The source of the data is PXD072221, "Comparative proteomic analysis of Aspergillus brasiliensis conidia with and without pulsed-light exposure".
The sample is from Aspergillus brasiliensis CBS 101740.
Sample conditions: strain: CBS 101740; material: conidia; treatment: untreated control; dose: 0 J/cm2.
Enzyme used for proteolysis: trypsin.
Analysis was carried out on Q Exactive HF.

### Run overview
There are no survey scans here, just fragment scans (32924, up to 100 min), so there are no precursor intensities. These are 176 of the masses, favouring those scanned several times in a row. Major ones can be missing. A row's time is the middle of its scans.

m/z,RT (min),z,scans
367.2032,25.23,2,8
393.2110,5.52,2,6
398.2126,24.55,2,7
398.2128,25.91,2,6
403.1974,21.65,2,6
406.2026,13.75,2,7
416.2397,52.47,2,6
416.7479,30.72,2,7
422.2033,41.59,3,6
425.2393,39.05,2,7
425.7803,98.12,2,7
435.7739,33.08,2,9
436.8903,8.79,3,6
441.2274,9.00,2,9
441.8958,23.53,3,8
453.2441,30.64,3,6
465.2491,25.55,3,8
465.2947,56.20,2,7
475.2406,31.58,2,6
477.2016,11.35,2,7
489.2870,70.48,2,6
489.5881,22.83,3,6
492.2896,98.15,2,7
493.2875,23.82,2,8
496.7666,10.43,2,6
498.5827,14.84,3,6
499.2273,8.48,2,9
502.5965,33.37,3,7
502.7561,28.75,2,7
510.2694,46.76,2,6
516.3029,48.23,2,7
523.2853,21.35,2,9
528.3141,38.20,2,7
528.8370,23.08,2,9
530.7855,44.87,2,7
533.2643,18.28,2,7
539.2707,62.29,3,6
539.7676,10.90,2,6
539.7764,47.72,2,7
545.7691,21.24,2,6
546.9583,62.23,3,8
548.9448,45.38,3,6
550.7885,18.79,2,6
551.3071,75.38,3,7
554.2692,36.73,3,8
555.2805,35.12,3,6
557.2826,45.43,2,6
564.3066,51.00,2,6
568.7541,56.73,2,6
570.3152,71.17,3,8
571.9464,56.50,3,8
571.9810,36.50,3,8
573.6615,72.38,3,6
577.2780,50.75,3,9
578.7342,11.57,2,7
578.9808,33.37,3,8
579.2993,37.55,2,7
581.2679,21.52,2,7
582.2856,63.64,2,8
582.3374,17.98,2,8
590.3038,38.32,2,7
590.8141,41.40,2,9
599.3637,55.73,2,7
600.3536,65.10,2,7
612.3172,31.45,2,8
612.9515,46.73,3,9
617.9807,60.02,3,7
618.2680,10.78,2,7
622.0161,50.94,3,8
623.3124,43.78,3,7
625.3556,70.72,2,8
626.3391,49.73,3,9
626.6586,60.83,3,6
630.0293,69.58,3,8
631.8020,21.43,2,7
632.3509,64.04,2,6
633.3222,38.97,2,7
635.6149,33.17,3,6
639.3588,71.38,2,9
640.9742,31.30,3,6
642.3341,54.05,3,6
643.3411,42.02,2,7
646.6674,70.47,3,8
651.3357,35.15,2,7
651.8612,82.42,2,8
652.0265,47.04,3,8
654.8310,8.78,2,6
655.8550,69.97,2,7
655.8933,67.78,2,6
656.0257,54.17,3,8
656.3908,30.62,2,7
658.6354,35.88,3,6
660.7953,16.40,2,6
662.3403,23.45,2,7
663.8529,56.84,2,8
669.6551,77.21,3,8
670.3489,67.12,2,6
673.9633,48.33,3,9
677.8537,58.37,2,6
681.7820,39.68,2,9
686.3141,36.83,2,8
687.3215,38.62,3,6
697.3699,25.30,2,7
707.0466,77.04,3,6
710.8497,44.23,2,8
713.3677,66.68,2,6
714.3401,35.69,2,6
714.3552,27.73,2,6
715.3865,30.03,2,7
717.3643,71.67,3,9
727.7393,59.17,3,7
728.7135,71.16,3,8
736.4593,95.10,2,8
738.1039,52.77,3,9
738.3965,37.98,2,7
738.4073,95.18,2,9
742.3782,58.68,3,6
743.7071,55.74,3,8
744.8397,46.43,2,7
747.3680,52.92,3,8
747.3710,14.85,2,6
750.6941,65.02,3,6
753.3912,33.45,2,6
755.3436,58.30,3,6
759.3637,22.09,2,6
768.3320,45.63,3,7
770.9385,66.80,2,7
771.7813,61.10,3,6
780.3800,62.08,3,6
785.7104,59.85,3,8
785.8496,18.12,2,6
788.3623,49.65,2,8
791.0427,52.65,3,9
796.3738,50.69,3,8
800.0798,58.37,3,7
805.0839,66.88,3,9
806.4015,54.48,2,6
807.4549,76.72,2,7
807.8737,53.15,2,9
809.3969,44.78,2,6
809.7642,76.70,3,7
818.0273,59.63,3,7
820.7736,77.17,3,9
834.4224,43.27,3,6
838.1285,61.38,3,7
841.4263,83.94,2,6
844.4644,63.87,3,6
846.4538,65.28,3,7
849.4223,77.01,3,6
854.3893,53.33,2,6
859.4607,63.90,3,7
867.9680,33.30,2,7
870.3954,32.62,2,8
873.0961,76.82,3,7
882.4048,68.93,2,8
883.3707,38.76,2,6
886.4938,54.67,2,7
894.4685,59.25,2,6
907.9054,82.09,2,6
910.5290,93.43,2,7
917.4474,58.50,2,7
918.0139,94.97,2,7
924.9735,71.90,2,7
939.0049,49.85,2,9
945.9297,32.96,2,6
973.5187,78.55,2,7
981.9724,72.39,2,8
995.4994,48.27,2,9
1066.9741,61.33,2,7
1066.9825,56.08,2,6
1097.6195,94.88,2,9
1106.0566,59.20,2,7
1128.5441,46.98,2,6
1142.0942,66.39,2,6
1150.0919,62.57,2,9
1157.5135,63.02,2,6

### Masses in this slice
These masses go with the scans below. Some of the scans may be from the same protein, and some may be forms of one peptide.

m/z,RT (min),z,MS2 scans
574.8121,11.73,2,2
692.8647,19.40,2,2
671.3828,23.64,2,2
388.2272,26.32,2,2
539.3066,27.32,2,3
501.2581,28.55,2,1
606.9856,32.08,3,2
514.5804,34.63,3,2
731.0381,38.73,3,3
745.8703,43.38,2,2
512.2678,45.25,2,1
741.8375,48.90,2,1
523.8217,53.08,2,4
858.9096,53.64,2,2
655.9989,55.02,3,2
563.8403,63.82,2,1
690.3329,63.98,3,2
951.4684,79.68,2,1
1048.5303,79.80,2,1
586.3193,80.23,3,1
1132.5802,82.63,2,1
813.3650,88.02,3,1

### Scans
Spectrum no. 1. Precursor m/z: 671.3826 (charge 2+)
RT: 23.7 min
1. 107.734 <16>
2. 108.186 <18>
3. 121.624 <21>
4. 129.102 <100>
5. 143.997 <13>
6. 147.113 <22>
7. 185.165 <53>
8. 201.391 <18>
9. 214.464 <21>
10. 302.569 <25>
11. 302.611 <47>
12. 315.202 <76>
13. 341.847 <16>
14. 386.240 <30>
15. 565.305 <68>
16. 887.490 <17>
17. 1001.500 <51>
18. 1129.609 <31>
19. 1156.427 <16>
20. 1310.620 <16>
Peaks accounted for: 147.113 (y1) | 315.202 (y3) | 386.240 (y4) | 1001.500 (y10) | 1129.609 (y11) | 565.305 (y11++) | 129.102 (y1-H2O) | 185.165 (a2)
Proposed peptide: VIKDC[Carbamidomethyl]GGLIAPAK
Conf.: highly likely
From: Oxidoreductase molybdopterin-binding domain-containing protein (ASPBRDRAFT_173972, A0A1L9UNY7)

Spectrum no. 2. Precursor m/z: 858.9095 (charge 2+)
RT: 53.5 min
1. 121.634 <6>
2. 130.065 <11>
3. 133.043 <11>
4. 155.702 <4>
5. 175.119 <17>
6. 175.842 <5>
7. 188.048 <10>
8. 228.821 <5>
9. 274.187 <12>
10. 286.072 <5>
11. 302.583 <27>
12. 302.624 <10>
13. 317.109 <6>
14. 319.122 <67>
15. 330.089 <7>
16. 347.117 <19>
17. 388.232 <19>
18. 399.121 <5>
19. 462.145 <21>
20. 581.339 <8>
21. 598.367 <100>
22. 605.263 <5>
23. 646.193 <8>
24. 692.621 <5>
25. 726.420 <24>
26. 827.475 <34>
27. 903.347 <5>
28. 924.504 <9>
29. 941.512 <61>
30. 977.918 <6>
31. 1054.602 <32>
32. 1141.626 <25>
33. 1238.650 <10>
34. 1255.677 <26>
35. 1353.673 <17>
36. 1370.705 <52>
Peaks accounted for: 175.119 (y1) | 274.187 (y2) | 388.232 (y3) | 598.367 (y5) | 726.420 (y6) | 827.475 (y7) | 941.512 (y8) | 1054.602 (y9) | 1141.626 (y10) | 1255.677 (y11) | 1370.705 (y12) | 347.117 (b2) | 462.145 (b3) | 581.339 (y5-NH3) | 1238.650 (y11-NH3) | 1353.673 (y12-NH3) | 646.193 (b5-NH3) | 133.043 (a1) | 319.122 (a2) | 317.109 (internal DNS)
Proposed peptide: C[Carbamidomethyl]WDNSLNTQPLNVR
Conf.: almost certain
From: Oxidoreductase molybdopterin-binding domain-containing protein (ASPBRDRAFT_173972, A0A1L9UNY7)

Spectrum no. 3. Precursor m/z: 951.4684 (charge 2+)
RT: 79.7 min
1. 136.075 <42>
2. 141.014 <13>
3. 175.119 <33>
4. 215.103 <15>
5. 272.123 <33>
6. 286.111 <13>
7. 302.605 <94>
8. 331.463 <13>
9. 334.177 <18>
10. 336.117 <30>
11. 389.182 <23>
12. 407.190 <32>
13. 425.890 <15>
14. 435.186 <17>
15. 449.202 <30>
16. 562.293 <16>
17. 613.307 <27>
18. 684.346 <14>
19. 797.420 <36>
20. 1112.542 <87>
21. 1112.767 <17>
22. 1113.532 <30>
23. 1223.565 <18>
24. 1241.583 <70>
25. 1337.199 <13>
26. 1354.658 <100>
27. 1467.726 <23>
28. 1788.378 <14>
Peaks accounted for: 175.119 (y1) | 613.307 (y4) | 684.346 (y5) | 797.420 (y6) | 1112.542 (y9) | 1241.583 (y10) | 1354.658 (y11) | 1467.726 (y12) | 215.103 (b2) | 272.123 (b3) | 435.186 (b4) | 1223.565 (y10-H2O) | 407.190 (a4) | 334.177 (internal GYI) | 336.117 (internal DGY) | 449.202 (internal DGYI) | 136.075 (immonium Y)
Proposed peptide: VDGYILEGEELAFYQR
Conf.: almost certain
From: 40S ribosomal protein S8 (ASPBRDRAFT_193785, A0A1L9UTP4)

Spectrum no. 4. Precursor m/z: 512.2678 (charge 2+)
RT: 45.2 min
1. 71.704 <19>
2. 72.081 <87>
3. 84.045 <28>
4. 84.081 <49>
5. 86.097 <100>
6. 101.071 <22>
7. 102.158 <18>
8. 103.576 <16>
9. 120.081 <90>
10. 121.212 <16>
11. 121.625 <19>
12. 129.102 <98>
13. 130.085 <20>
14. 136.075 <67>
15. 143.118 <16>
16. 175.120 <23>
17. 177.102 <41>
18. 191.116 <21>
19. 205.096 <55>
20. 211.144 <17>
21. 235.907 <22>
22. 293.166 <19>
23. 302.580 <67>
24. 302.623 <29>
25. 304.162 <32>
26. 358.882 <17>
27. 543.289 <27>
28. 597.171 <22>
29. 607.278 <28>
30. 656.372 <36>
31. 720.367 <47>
Peaks accounted for: 175.120 (y1) | 607.278 (y5) | 720.367 (y6) | 205.096 (b2) | 304.162 (b3) | 656.372 (y6-CH4SO) | 177.102 (a2) | 72.081 (immonium V) | 84.045 (immonium E-H2O) | 86.097 (immonium L/I) | 120.081 (immonium F)
Proposed peptide: GFVIEVM[Oxidation]GR
Conf.: about even
From: ATP-dependent 6-phosphofructokinase (ASPBRDRAFT_58280, A0A1L9U9F6), if the peptide is right

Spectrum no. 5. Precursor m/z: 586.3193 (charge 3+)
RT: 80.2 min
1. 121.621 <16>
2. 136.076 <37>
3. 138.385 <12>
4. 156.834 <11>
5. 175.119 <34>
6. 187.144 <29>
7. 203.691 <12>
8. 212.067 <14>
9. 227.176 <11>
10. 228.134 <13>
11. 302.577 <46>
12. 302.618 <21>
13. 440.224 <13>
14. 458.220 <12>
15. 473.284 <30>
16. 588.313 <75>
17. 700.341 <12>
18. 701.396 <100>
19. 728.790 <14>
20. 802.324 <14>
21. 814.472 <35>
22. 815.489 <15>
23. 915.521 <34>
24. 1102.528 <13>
Peaks accounted for: 175.119 (y1) | 473.284 (y4) | 588.313 (y5) | 701.396 (y6) | 814.472 (y7) | 915.521 (y8) | 228.134 (b2) | 458.220 (b4) | 700.341 (b6) | 227.176 (internal LI)
Proposed peptide: LNETLEAATLIDNAIR
Conf.: almost certain
From: Pyruvate decarboxylase (ASPBRDRAFT_116396, A0A1L9UWP5)

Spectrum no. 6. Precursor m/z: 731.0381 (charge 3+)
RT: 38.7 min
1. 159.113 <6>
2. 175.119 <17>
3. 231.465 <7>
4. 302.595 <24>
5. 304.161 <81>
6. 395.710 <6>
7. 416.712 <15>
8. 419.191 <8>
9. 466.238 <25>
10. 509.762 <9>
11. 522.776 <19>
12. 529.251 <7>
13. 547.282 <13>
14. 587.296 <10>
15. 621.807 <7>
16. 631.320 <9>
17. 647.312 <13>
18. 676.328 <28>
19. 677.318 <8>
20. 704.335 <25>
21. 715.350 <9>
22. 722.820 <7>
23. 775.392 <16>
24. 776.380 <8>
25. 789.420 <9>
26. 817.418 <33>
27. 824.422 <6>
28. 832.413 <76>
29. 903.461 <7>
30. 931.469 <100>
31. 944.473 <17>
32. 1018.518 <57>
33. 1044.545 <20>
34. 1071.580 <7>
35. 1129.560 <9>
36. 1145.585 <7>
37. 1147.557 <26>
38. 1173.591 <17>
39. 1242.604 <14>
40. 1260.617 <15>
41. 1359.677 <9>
Peaks accounted for: 175.119 (y1) | 304.161 (y2) | 419.191 (y3) | 547.282 (y4) | 676.328 (y5) | 775.392 (y6) | 832.413 (y7) | 416.712 (y7++) | 1018.518 (y9) | 509.762 (y9++) | 1147.557 (y10) | 647.312 (b5) | 704.335 (b6) | 817.418 (b7) | 931.469 (b8) | 466.238 (b8++) | 1044.545 (b9) | 522.776 (b9++) | 1173.591 (b10) | 587.296 (b10++) | 1260.617 (b11) | 1359.677 (b12) | 944.473 (b17++) | 1242.604 (b11-H2O) | 621.807 (b11-H2O++) | 789.420 (a7) | 903.461 (a8)
Proposed peptide: RPYTEGLNLESVGVEKDER
Conf.: almost certain
From: Dihydrolipoyl dehydrogenase (ASPBRDRAFT_195411, A0A1L9UMB4)

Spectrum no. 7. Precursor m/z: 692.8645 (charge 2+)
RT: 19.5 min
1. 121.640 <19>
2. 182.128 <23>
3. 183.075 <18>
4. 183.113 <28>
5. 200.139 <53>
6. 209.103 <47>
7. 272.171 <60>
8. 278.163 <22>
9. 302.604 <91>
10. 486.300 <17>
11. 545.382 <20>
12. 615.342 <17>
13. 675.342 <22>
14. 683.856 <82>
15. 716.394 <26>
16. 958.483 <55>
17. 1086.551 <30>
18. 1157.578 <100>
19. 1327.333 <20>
Peaks accounted for: 272.171 (y2) | 486.300 (y4) | 615.342 (y5) | 716.394 (y6) | 958.483 (y8) | 1086.551 (y9) | 1157.578 (y10) | 200.139 (a2) | 683.856 (p-H2O++)
Proposed peptide: QVAQNQTETLPR
Conf.: almost certain
From: Uncharacterized protein (ASPBRDRAFT_58241, A0A1L9U9G7)

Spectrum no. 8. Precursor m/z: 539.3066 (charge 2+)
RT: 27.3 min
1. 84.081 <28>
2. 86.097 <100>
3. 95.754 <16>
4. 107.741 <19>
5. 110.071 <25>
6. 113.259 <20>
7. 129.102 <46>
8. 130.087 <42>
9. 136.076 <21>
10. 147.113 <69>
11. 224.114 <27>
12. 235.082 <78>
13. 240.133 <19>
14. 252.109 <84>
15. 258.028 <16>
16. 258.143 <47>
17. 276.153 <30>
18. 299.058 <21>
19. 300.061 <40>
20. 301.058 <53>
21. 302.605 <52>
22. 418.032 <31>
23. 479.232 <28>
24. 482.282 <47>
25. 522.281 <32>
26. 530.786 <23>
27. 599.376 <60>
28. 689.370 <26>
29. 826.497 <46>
Peaks accounted for: 147.113 (y1) | 276.153 (y2) | 599.376 (y5) | 826.497 (y8) | 482.282 (y9++) | 252.109 (b2) | 479.232 (b5) | 689.370 (b7) | 129.102 (y1-H2O) | 130.087 (y1-NH3) | 258.143 (y2-H2O) | 235.082 (b2-NH3) | 224.114 (a2) | 530.786 (p-NH3++) | 84.081 (immonium K-NH3) | 86.097 (immonium L/I) | 110.071 (immonium H)
Proposed peptide: NHGGIPLIEK
Conf.: almost certain
From: Oxidoreductase molybdopterin-binding domain-containing protein (ASPBRDRAFT_173972, A0A1L9UNY7)

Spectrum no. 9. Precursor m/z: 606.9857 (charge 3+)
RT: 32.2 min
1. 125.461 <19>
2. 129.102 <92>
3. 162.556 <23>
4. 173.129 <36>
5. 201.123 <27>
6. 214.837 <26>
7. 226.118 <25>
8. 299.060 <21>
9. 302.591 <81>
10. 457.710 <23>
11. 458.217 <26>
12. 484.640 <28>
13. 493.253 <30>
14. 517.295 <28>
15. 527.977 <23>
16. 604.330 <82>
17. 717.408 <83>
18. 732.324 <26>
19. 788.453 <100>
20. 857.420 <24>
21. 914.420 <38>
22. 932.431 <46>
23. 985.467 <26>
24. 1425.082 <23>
Peaks accounted for: 517.295 (y5) | 604.330 (y6) | 717.408 (y7) | 788.453 (y8) | 201.123 (b2) | 932.431 (b10) | 129.102 (y1-H2O) | 914.420 (b10-H2O) | 457.710 (b10-H2O++) | 173.129 (a2)
Proposed peptide: VTKGDDSGATVALSVEAAK
Conf.: highly likely
From: Dihydrolipoyl dehydrogenase (ASPBRDRAFT_195411, A0A1L9UMB4)

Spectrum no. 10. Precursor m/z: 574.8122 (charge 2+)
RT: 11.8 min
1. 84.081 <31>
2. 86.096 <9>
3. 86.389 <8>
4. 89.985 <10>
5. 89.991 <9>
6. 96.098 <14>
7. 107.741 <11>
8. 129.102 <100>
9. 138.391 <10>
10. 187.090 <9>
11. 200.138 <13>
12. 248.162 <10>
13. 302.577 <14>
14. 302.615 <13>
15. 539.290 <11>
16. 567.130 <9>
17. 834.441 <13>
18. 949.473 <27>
Peaks accounted for: 248.162 (y2) | 834.441 (y8) | 949.473 (y9) | 539.290 (y10++) | 200.138 (b2) | 129.102 (y1-H2O) | 84.081 (immonium K-NH3) | 86.096 (immonium L/I)
Proposed peptide: AKDTSVEGLTK
Conf.: highly likely
From: Dihydrolipoyl dehydrogenase (ASPBRDRAFT_195411, A0A1L9UMB4)

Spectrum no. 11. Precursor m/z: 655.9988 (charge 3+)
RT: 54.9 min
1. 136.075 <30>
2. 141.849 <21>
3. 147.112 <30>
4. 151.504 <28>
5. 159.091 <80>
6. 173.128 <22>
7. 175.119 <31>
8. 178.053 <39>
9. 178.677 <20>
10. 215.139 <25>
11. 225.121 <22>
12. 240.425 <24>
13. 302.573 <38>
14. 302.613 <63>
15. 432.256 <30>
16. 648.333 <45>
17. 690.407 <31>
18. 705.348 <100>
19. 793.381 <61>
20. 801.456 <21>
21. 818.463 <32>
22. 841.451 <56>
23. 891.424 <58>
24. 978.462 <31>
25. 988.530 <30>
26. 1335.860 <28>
Peaks accounted for: 175.119 (y1) | 432.256 (y4) | 648.333 (y6) | 705.348 (y7) | 891.424 (y8) | 978.462 (y9) | 841.451 (b8) | 988.530 (b9) | 159.091 (immonium W)
Proposed peptide: ALRLESGNFSWGSEGISR
Conf.: highly likely
From: 40S ribosomal protein S8 (ASPBRDRAFT_193785, A0A1L9UTP4)

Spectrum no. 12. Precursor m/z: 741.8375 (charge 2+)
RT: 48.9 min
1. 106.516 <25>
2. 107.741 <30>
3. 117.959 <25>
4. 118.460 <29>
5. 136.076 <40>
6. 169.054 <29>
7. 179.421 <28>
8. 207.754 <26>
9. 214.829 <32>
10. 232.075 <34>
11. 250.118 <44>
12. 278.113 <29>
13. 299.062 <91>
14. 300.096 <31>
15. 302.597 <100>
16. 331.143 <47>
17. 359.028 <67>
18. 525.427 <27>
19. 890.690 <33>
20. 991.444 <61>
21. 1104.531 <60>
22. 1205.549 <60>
Peaks accounted for: 991.444 (y8) | 1104.531 (y9) | 1205.549 (y10) | 278.113 (b2) | 250.118 (a2) | 136.076 (immonium Y)
Proposed peptide: NYTLDDLQDETR
Conf.: highly likely
From: Oxidoreductase molybdopterin-binding domain-containing protein (ASPBRDRAFT_173972, A0A1L9UNY7)

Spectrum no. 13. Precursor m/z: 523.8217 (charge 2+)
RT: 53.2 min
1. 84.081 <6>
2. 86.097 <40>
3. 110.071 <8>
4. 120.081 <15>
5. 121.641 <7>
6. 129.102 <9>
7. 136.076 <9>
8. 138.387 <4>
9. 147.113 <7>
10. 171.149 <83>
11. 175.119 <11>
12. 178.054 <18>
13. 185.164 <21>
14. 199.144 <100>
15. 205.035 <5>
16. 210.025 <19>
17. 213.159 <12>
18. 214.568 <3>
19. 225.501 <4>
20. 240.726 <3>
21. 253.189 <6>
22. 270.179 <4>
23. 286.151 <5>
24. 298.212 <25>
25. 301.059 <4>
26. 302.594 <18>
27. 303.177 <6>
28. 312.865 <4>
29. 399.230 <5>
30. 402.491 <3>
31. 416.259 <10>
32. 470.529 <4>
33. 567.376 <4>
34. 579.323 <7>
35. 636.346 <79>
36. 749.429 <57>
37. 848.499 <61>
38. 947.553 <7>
Peaks accounted for: 175.119 (y1) | 303.177 (y3) | 416.259 (y4) | 579.323 (y5) | 636.346 (y6) | 749.429 (y7) | 848.499 (y8) | 199.144 (b2) | 298.212 (b3) | 286.151 (y3-NH3) | 399.230 (y4-NH3) | 171.149 (a2) | 185.164 (internal VL-CO) | 213.159 (internal VL) | 270.179 (internal VLG) | 86.097 (immonium L/I) | 136.076 (immonium Y)
Proposed peptide: VVVLGYIGAR
Conf.: almost certain
From: Oxidoreductase molybdopterin-binding domain-containing protein (ASPBRDRAFT_173972, A0A1L9UNY7)

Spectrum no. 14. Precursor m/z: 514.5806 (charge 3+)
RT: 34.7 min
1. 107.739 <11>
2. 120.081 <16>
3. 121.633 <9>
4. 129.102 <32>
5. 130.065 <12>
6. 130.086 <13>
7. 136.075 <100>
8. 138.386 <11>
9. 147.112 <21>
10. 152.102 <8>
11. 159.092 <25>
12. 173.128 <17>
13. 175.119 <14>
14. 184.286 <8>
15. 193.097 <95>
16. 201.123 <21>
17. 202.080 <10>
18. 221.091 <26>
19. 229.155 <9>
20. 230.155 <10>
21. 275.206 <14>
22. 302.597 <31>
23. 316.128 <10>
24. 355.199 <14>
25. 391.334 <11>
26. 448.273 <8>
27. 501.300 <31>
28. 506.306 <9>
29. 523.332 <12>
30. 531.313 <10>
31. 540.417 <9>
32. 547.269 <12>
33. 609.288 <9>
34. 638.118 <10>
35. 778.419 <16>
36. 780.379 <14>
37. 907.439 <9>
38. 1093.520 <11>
Peaks accounted for: 147.112 (y1) | 275.206 (y2) | 501.300 (y4) | 778.419 (y6) | 907.439 (y7) | 1093.520 (y8) | 547.269 (y8++) | 221.091 (b2) | 129.102 (y1-H2O) | 130.086 (y1-NH3) | 193.097 (a2) | 316.128 (internal EW) | 136.075 (immonium Y) | 159.092 (immonium W)
Proposed peptide: GYVEWENYPEKK
Conf.: almost certain
From: Oxidoreductase molybdopterin-binding domain-containing protein (ASPBRDRAFT_173972, A0A1L9UNY7)

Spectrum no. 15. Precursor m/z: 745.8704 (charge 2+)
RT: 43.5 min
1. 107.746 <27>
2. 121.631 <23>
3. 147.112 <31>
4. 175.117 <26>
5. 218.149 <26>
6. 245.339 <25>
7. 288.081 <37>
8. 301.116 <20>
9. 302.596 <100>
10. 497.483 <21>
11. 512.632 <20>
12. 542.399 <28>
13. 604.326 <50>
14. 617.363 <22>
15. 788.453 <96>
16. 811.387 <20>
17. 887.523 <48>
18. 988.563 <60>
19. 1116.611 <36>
Peaks accounted for: 147.112 (y1) | 218.149 (y2) | 604.326 (y6) | 788.453 (y8) | 887.523 (y9) | 988.563 (y10) | 1116.611 (y12) | 288.081 (b3)
Proposed peptide: GDDSGATVALSVEAAK
Conf.: almost certain
From: Dihydrolipoyl dehydrogenase (ASPBRDRAFT_195411, A0A1L9UMB4)

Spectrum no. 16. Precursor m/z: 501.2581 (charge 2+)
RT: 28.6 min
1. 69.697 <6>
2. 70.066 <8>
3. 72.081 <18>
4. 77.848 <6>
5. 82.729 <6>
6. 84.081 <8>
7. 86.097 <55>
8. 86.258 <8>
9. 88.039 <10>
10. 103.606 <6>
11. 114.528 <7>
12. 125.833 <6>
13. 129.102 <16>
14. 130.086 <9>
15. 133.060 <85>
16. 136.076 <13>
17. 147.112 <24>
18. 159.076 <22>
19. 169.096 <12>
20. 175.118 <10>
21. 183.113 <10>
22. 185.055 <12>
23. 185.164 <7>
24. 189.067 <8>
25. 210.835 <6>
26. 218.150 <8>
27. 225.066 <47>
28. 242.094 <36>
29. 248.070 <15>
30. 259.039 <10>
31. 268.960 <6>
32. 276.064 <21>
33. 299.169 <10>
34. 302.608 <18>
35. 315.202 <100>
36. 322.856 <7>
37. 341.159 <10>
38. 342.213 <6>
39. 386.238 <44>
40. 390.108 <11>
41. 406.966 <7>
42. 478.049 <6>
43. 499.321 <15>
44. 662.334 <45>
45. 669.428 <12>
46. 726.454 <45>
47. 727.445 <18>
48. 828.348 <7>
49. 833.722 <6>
Relative to scan 1, this peptide measures about 340.25 Da lighter. Shared peaks include that scan's y1, y3 and y4.
Peaks accounted for: 147.112 (y1) | 218.150 (y2) | 315.202 (y3) | 386.238 (y4) | 499.321 (y5) | 669.428 (y7) | 726.454 (y8) | 276.064 (b2) | 390.108 (b4) | 129.102 (y1-H2O) | 130.086 (y1-NH3) | 88.039 (a1) | 248.070 (a2) | 169.096 (internal AP) | 70.066 (immonium P) | 84.081 (immonium K-NH3) | 86.097 (immonium L/I)
Proposed peptide: DC[Carbamidomethyl]GGLIAPAK
Conf.: almost certain
From: Oxidoreductase molybdopterin-binding domain-containing protein (ASPBRDRAFT_173972, A0A1L9UNY7)

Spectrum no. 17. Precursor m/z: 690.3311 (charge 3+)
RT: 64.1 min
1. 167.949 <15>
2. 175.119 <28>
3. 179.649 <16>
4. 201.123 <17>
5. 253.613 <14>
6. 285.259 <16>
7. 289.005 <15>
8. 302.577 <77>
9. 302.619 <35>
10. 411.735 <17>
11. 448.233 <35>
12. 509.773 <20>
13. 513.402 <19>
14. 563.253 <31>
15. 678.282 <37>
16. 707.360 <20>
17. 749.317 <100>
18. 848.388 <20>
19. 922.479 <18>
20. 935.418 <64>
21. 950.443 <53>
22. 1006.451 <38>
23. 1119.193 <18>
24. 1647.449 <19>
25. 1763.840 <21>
Peaks accounted for: 175.119 (y1) | 448.233 (y3) | 563.253 (y4) | 678.282 (y5) | 749.317 (y6) | 848.388 (y7) | 935.418 (y8) | 1006.451 (y9) | 707.360 (b6) | 950.443 (b9) | 253.613 (b4-NH3++)
Proposed peptide: QWHAALGGELASVADDSWR
Conf.: almost certain
From: Oxidoreductase molybdopterin-binding domain-containing protein (ASPBRDRAFT_173972, A0A1L9UNY7)

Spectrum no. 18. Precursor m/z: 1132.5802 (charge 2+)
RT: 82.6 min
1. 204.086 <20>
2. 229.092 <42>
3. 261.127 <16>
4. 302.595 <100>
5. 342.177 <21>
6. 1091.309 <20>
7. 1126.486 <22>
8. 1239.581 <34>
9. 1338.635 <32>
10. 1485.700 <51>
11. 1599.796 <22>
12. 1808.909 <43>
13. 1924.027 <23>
Peaks accounted for: 1126.486 (y9) | 1239.581 (y10) | 1338.635 (y11) | 1485.700 (y12) | 1808.909 (y15) | 229.092 (b2) | 342.177 (b3)
Proposed peptide: NNLNPIIFVIC[Carbamidomethyl]NNGYTIER
Conf.: highly likely
From: Pyruvate decarboxylase (ASPBRDRAFT_116396, A0A1L9UWP5)

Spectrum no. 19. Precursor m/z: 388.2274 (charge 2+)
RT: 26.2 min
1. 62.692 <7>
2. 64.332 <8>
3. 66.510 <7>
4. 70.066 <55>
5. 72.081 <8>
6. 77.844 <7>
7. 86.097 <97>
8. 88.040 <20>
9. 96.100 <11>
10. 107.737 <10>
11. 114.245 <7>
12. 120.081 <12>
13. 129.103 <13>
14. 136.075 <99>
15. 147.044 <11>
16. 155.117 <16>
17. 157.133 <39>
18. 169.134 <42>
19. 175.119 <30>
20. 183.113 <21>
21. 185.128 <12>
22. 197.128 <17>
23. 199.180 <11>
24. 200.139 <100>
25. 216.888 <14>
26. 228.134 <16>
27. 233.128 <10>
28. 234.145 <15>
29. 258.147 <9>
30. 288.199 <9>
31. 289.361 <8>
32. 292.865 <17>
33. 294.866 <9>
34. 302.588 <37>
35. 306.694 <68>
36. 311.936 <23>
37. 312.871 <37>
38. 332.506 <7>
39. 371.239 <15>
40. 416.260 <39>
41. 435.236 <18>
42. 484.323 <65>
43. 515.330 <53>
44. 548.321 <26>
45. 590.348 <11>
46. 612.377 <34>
Peaks accounted for: nothing assigned
Proposed peptide: not identified

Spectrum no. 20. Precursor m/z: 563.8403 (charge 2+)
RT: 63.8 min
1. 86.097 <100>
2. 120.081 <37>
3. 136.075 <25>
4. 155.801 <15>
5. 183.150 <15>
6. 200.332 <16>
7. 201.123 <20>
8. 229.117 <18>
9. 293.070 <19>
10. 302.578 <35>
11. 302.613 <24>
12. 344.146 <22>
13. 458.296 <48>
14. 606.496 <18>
Peaks accounted for: 458.296 (y4) | 229.117 (b2) | 344.146 (b3) | 201.123 (a2) | 86.097 (immonium L/I)
Proposed peptide: LDDVLLPITK
Conf.: highly likely
From: ubiquitinyl hydrolase 1 (ASPBRDRAFT_157239, A0A1L9UCI2)

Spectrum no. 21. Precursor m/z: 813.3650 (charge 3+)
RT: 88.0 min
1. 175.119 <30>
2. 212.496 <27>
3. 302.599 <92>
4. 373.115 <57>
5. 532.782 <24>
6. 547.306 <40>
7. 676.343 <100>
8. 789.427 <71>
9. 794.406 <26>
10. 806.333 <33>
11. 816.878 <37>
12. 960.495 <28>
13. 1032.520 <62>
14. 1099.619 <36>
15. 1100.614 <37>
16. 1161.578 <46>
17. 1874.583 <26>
Peaks accounted for: 175.119 (y1) | 547.306 (y4) | 676.343 (y5) | 789.427 (y6) | 1032.520 (y8) | 1161.578 (y9) | 816.878 (y13++) | 806.333 (b6) | 373.115 (internal PC[Carbamidomethyl]D)
Proposed peptide: TWEM[Oxidation]ELPC[Carbamidomethyl]DVEGWIEIVC[Carbamidomethyl]R
Conf.: highly likely
From: Oxidoreductase molybdopterin-binding domain-containing protein (ASPBRDRAFT_173972, A0A1L9UNY7)

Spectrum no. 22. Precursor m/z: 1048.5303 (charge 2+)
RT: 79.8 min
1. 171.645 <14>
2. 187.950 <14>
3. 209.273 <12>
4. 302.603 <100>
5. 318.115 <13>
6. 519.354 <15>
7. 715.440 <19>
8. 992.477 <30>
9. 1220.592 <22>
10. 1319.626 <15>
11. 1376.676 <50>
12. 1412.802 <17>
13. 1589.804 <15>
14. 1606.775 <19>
Peaks accounted for: 992.477 (y8) | 1220.592 (y10) | 1376.676 (y12)
Proposed peptide: QTFLTQGVLDNVNDEVFR picked at isotope +1
Conf.: about even
From: Glutaminase (ASPBRDRAFT_144716, A0A1L9UWQ1), if the peptide is right

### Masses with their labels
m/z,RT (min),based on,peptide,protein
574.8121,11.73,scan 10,AKDTSVEGLTK,Dihydrolipoyl dehydrogenase (A0A1L9UMB4)
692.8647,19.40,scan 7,QVAQNQTETLPR,Uncharacterized protein (A0A1L9U9G7)
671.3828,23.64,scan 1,VIKDC[Carbamidomethyl]GGLIAPAK,Oxidoreductase molybdopterin-binding domain-containing protein (A0A1L9UNY7)
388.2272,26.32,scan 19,no label,-
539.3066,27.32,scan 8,NHGGIPLIEK,Oxidoreductase molybdopterin-binding domain-containing protein (A0A1L9UNY7)
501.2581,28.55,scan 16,DC[Carbamidomethyl]GGLIAPAK,Oxidoreductase molybdopterin-binding domain-containing protein (A0A1L9UNY7)
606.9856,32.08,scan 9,VTKGDDSGATVALSVEAAK,Dihydrolipoyl dehydrogenase (A0A1L9UMB4)
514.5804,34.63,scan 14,GYVEWENYPEKK,Oxidoreductase molybdopterin-binding domain-containing protein (A0A1L9UNY7)
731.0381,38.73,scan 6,RPYTEGLNLESVGVEKDER,Dihydrolipoyl dehydrogenase (A0A1L9UMB4)
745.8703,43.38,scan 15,GDDSGATVALSVEAAK,Dihydrolipoyl dehydrogenase (A0A1L9UMB4)
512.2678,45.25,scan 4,GFVIEVM[Oxidation]GR (uncertain),"ATP-dependent 6-phosphofructokinase (A0A1L9U9F6), if the peptide is right"
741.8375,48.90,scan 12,NYTLDDLQDETR,Oxidoreductase molybdopterin-binding domain-containing protein (A0A1L9UNY7)
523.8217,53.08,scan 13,VVVLGYIGAR,Oxidoreductase molybdopterin-binding domain-containing protein (A0A1L9UNY7)
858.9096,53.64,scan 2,C[Carbamidomethyl]WDNSLNTQPLNVR,Oxidoreductase molybdopterin-binding domain-containing protein (A0A1L9UNY7)
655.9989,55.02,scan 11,ALRLESGNFSWGSEGISR,40S ribosomal protein S8 (A0A1L9UTP4)
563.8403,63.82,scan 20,LDDVLLPITK,ubiquitinyl hydrolase 1 (A0A1L9UCI2)
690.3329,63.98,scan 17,QWHAALGGELASVADDSWR,Oxidoreductase molybdopterin-binding domain-containing protein (A0A1L9UNY7)
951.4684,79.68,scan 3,VDGYILEGEELAFYQR,40S ribosomal protein S8 (A0A1L9UTP4)
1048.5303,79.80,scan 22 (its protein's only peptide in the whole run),QTFLTQGVLDNVNDEVFR picked at isotope +1 (uncertain),"Glutaminase (A0A1L9UWQ1), if the peptide is right (rests on one peptide)"
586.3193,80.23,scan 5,LNETLEAATLIDNAIR,Pyruvate decarboxylase (A0A1L9UWP5)
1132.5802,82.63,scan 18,NNLNPIIFVIC[Carbamidomethyl]NNGYTIER,Pyruvate decarboxylase (A0A1L9UWP5)
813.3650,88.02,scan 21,TWEM[Oxidation]ELPC[Carbamidomethyl]DVEGWIEIVC[Carbamidomethyl]R,Oxidoreductase molybdopterin-binding domain-containing protein (A0A1L9UNY7)

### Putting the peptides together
- Scans 1, 2, 8, 12, 13, 14, 16, 17 and 21: 9 peptides of Oxidoreductase molybdopterin-binding domain-containing protein (ASPBRDRAFT_173972, A0A1L9UNY7). These scans cover residues 82-93, 130-148, 190-199, 215-226, 280-292, 346-355 and 468-500 of its 573 residues.
- Scans 3 and 11: 2 peptides of 40S ribosomal protein S8 (ASPBRDRAFT_193785, A0A1L9UTP4). These scans cover residues 57-74 and 181-196 of its 200 residues.
- Scans 5 and 18: 2 peptides of Pyruvate decarboxylase (ASPBRDRAFT_116396, A0A1L9UWP5). These scans cover residues 148-163 and 467-485 of its 569 residues.
- Scans 6, 9, 10 and 15: 4 peptides of Dihydrolipoyl dehydrogenase (ASPBRDRAFT_195411, A0A1L9UMB4). These scans cover residues 133-143, 285-303 and 322-340 of its 514 residues.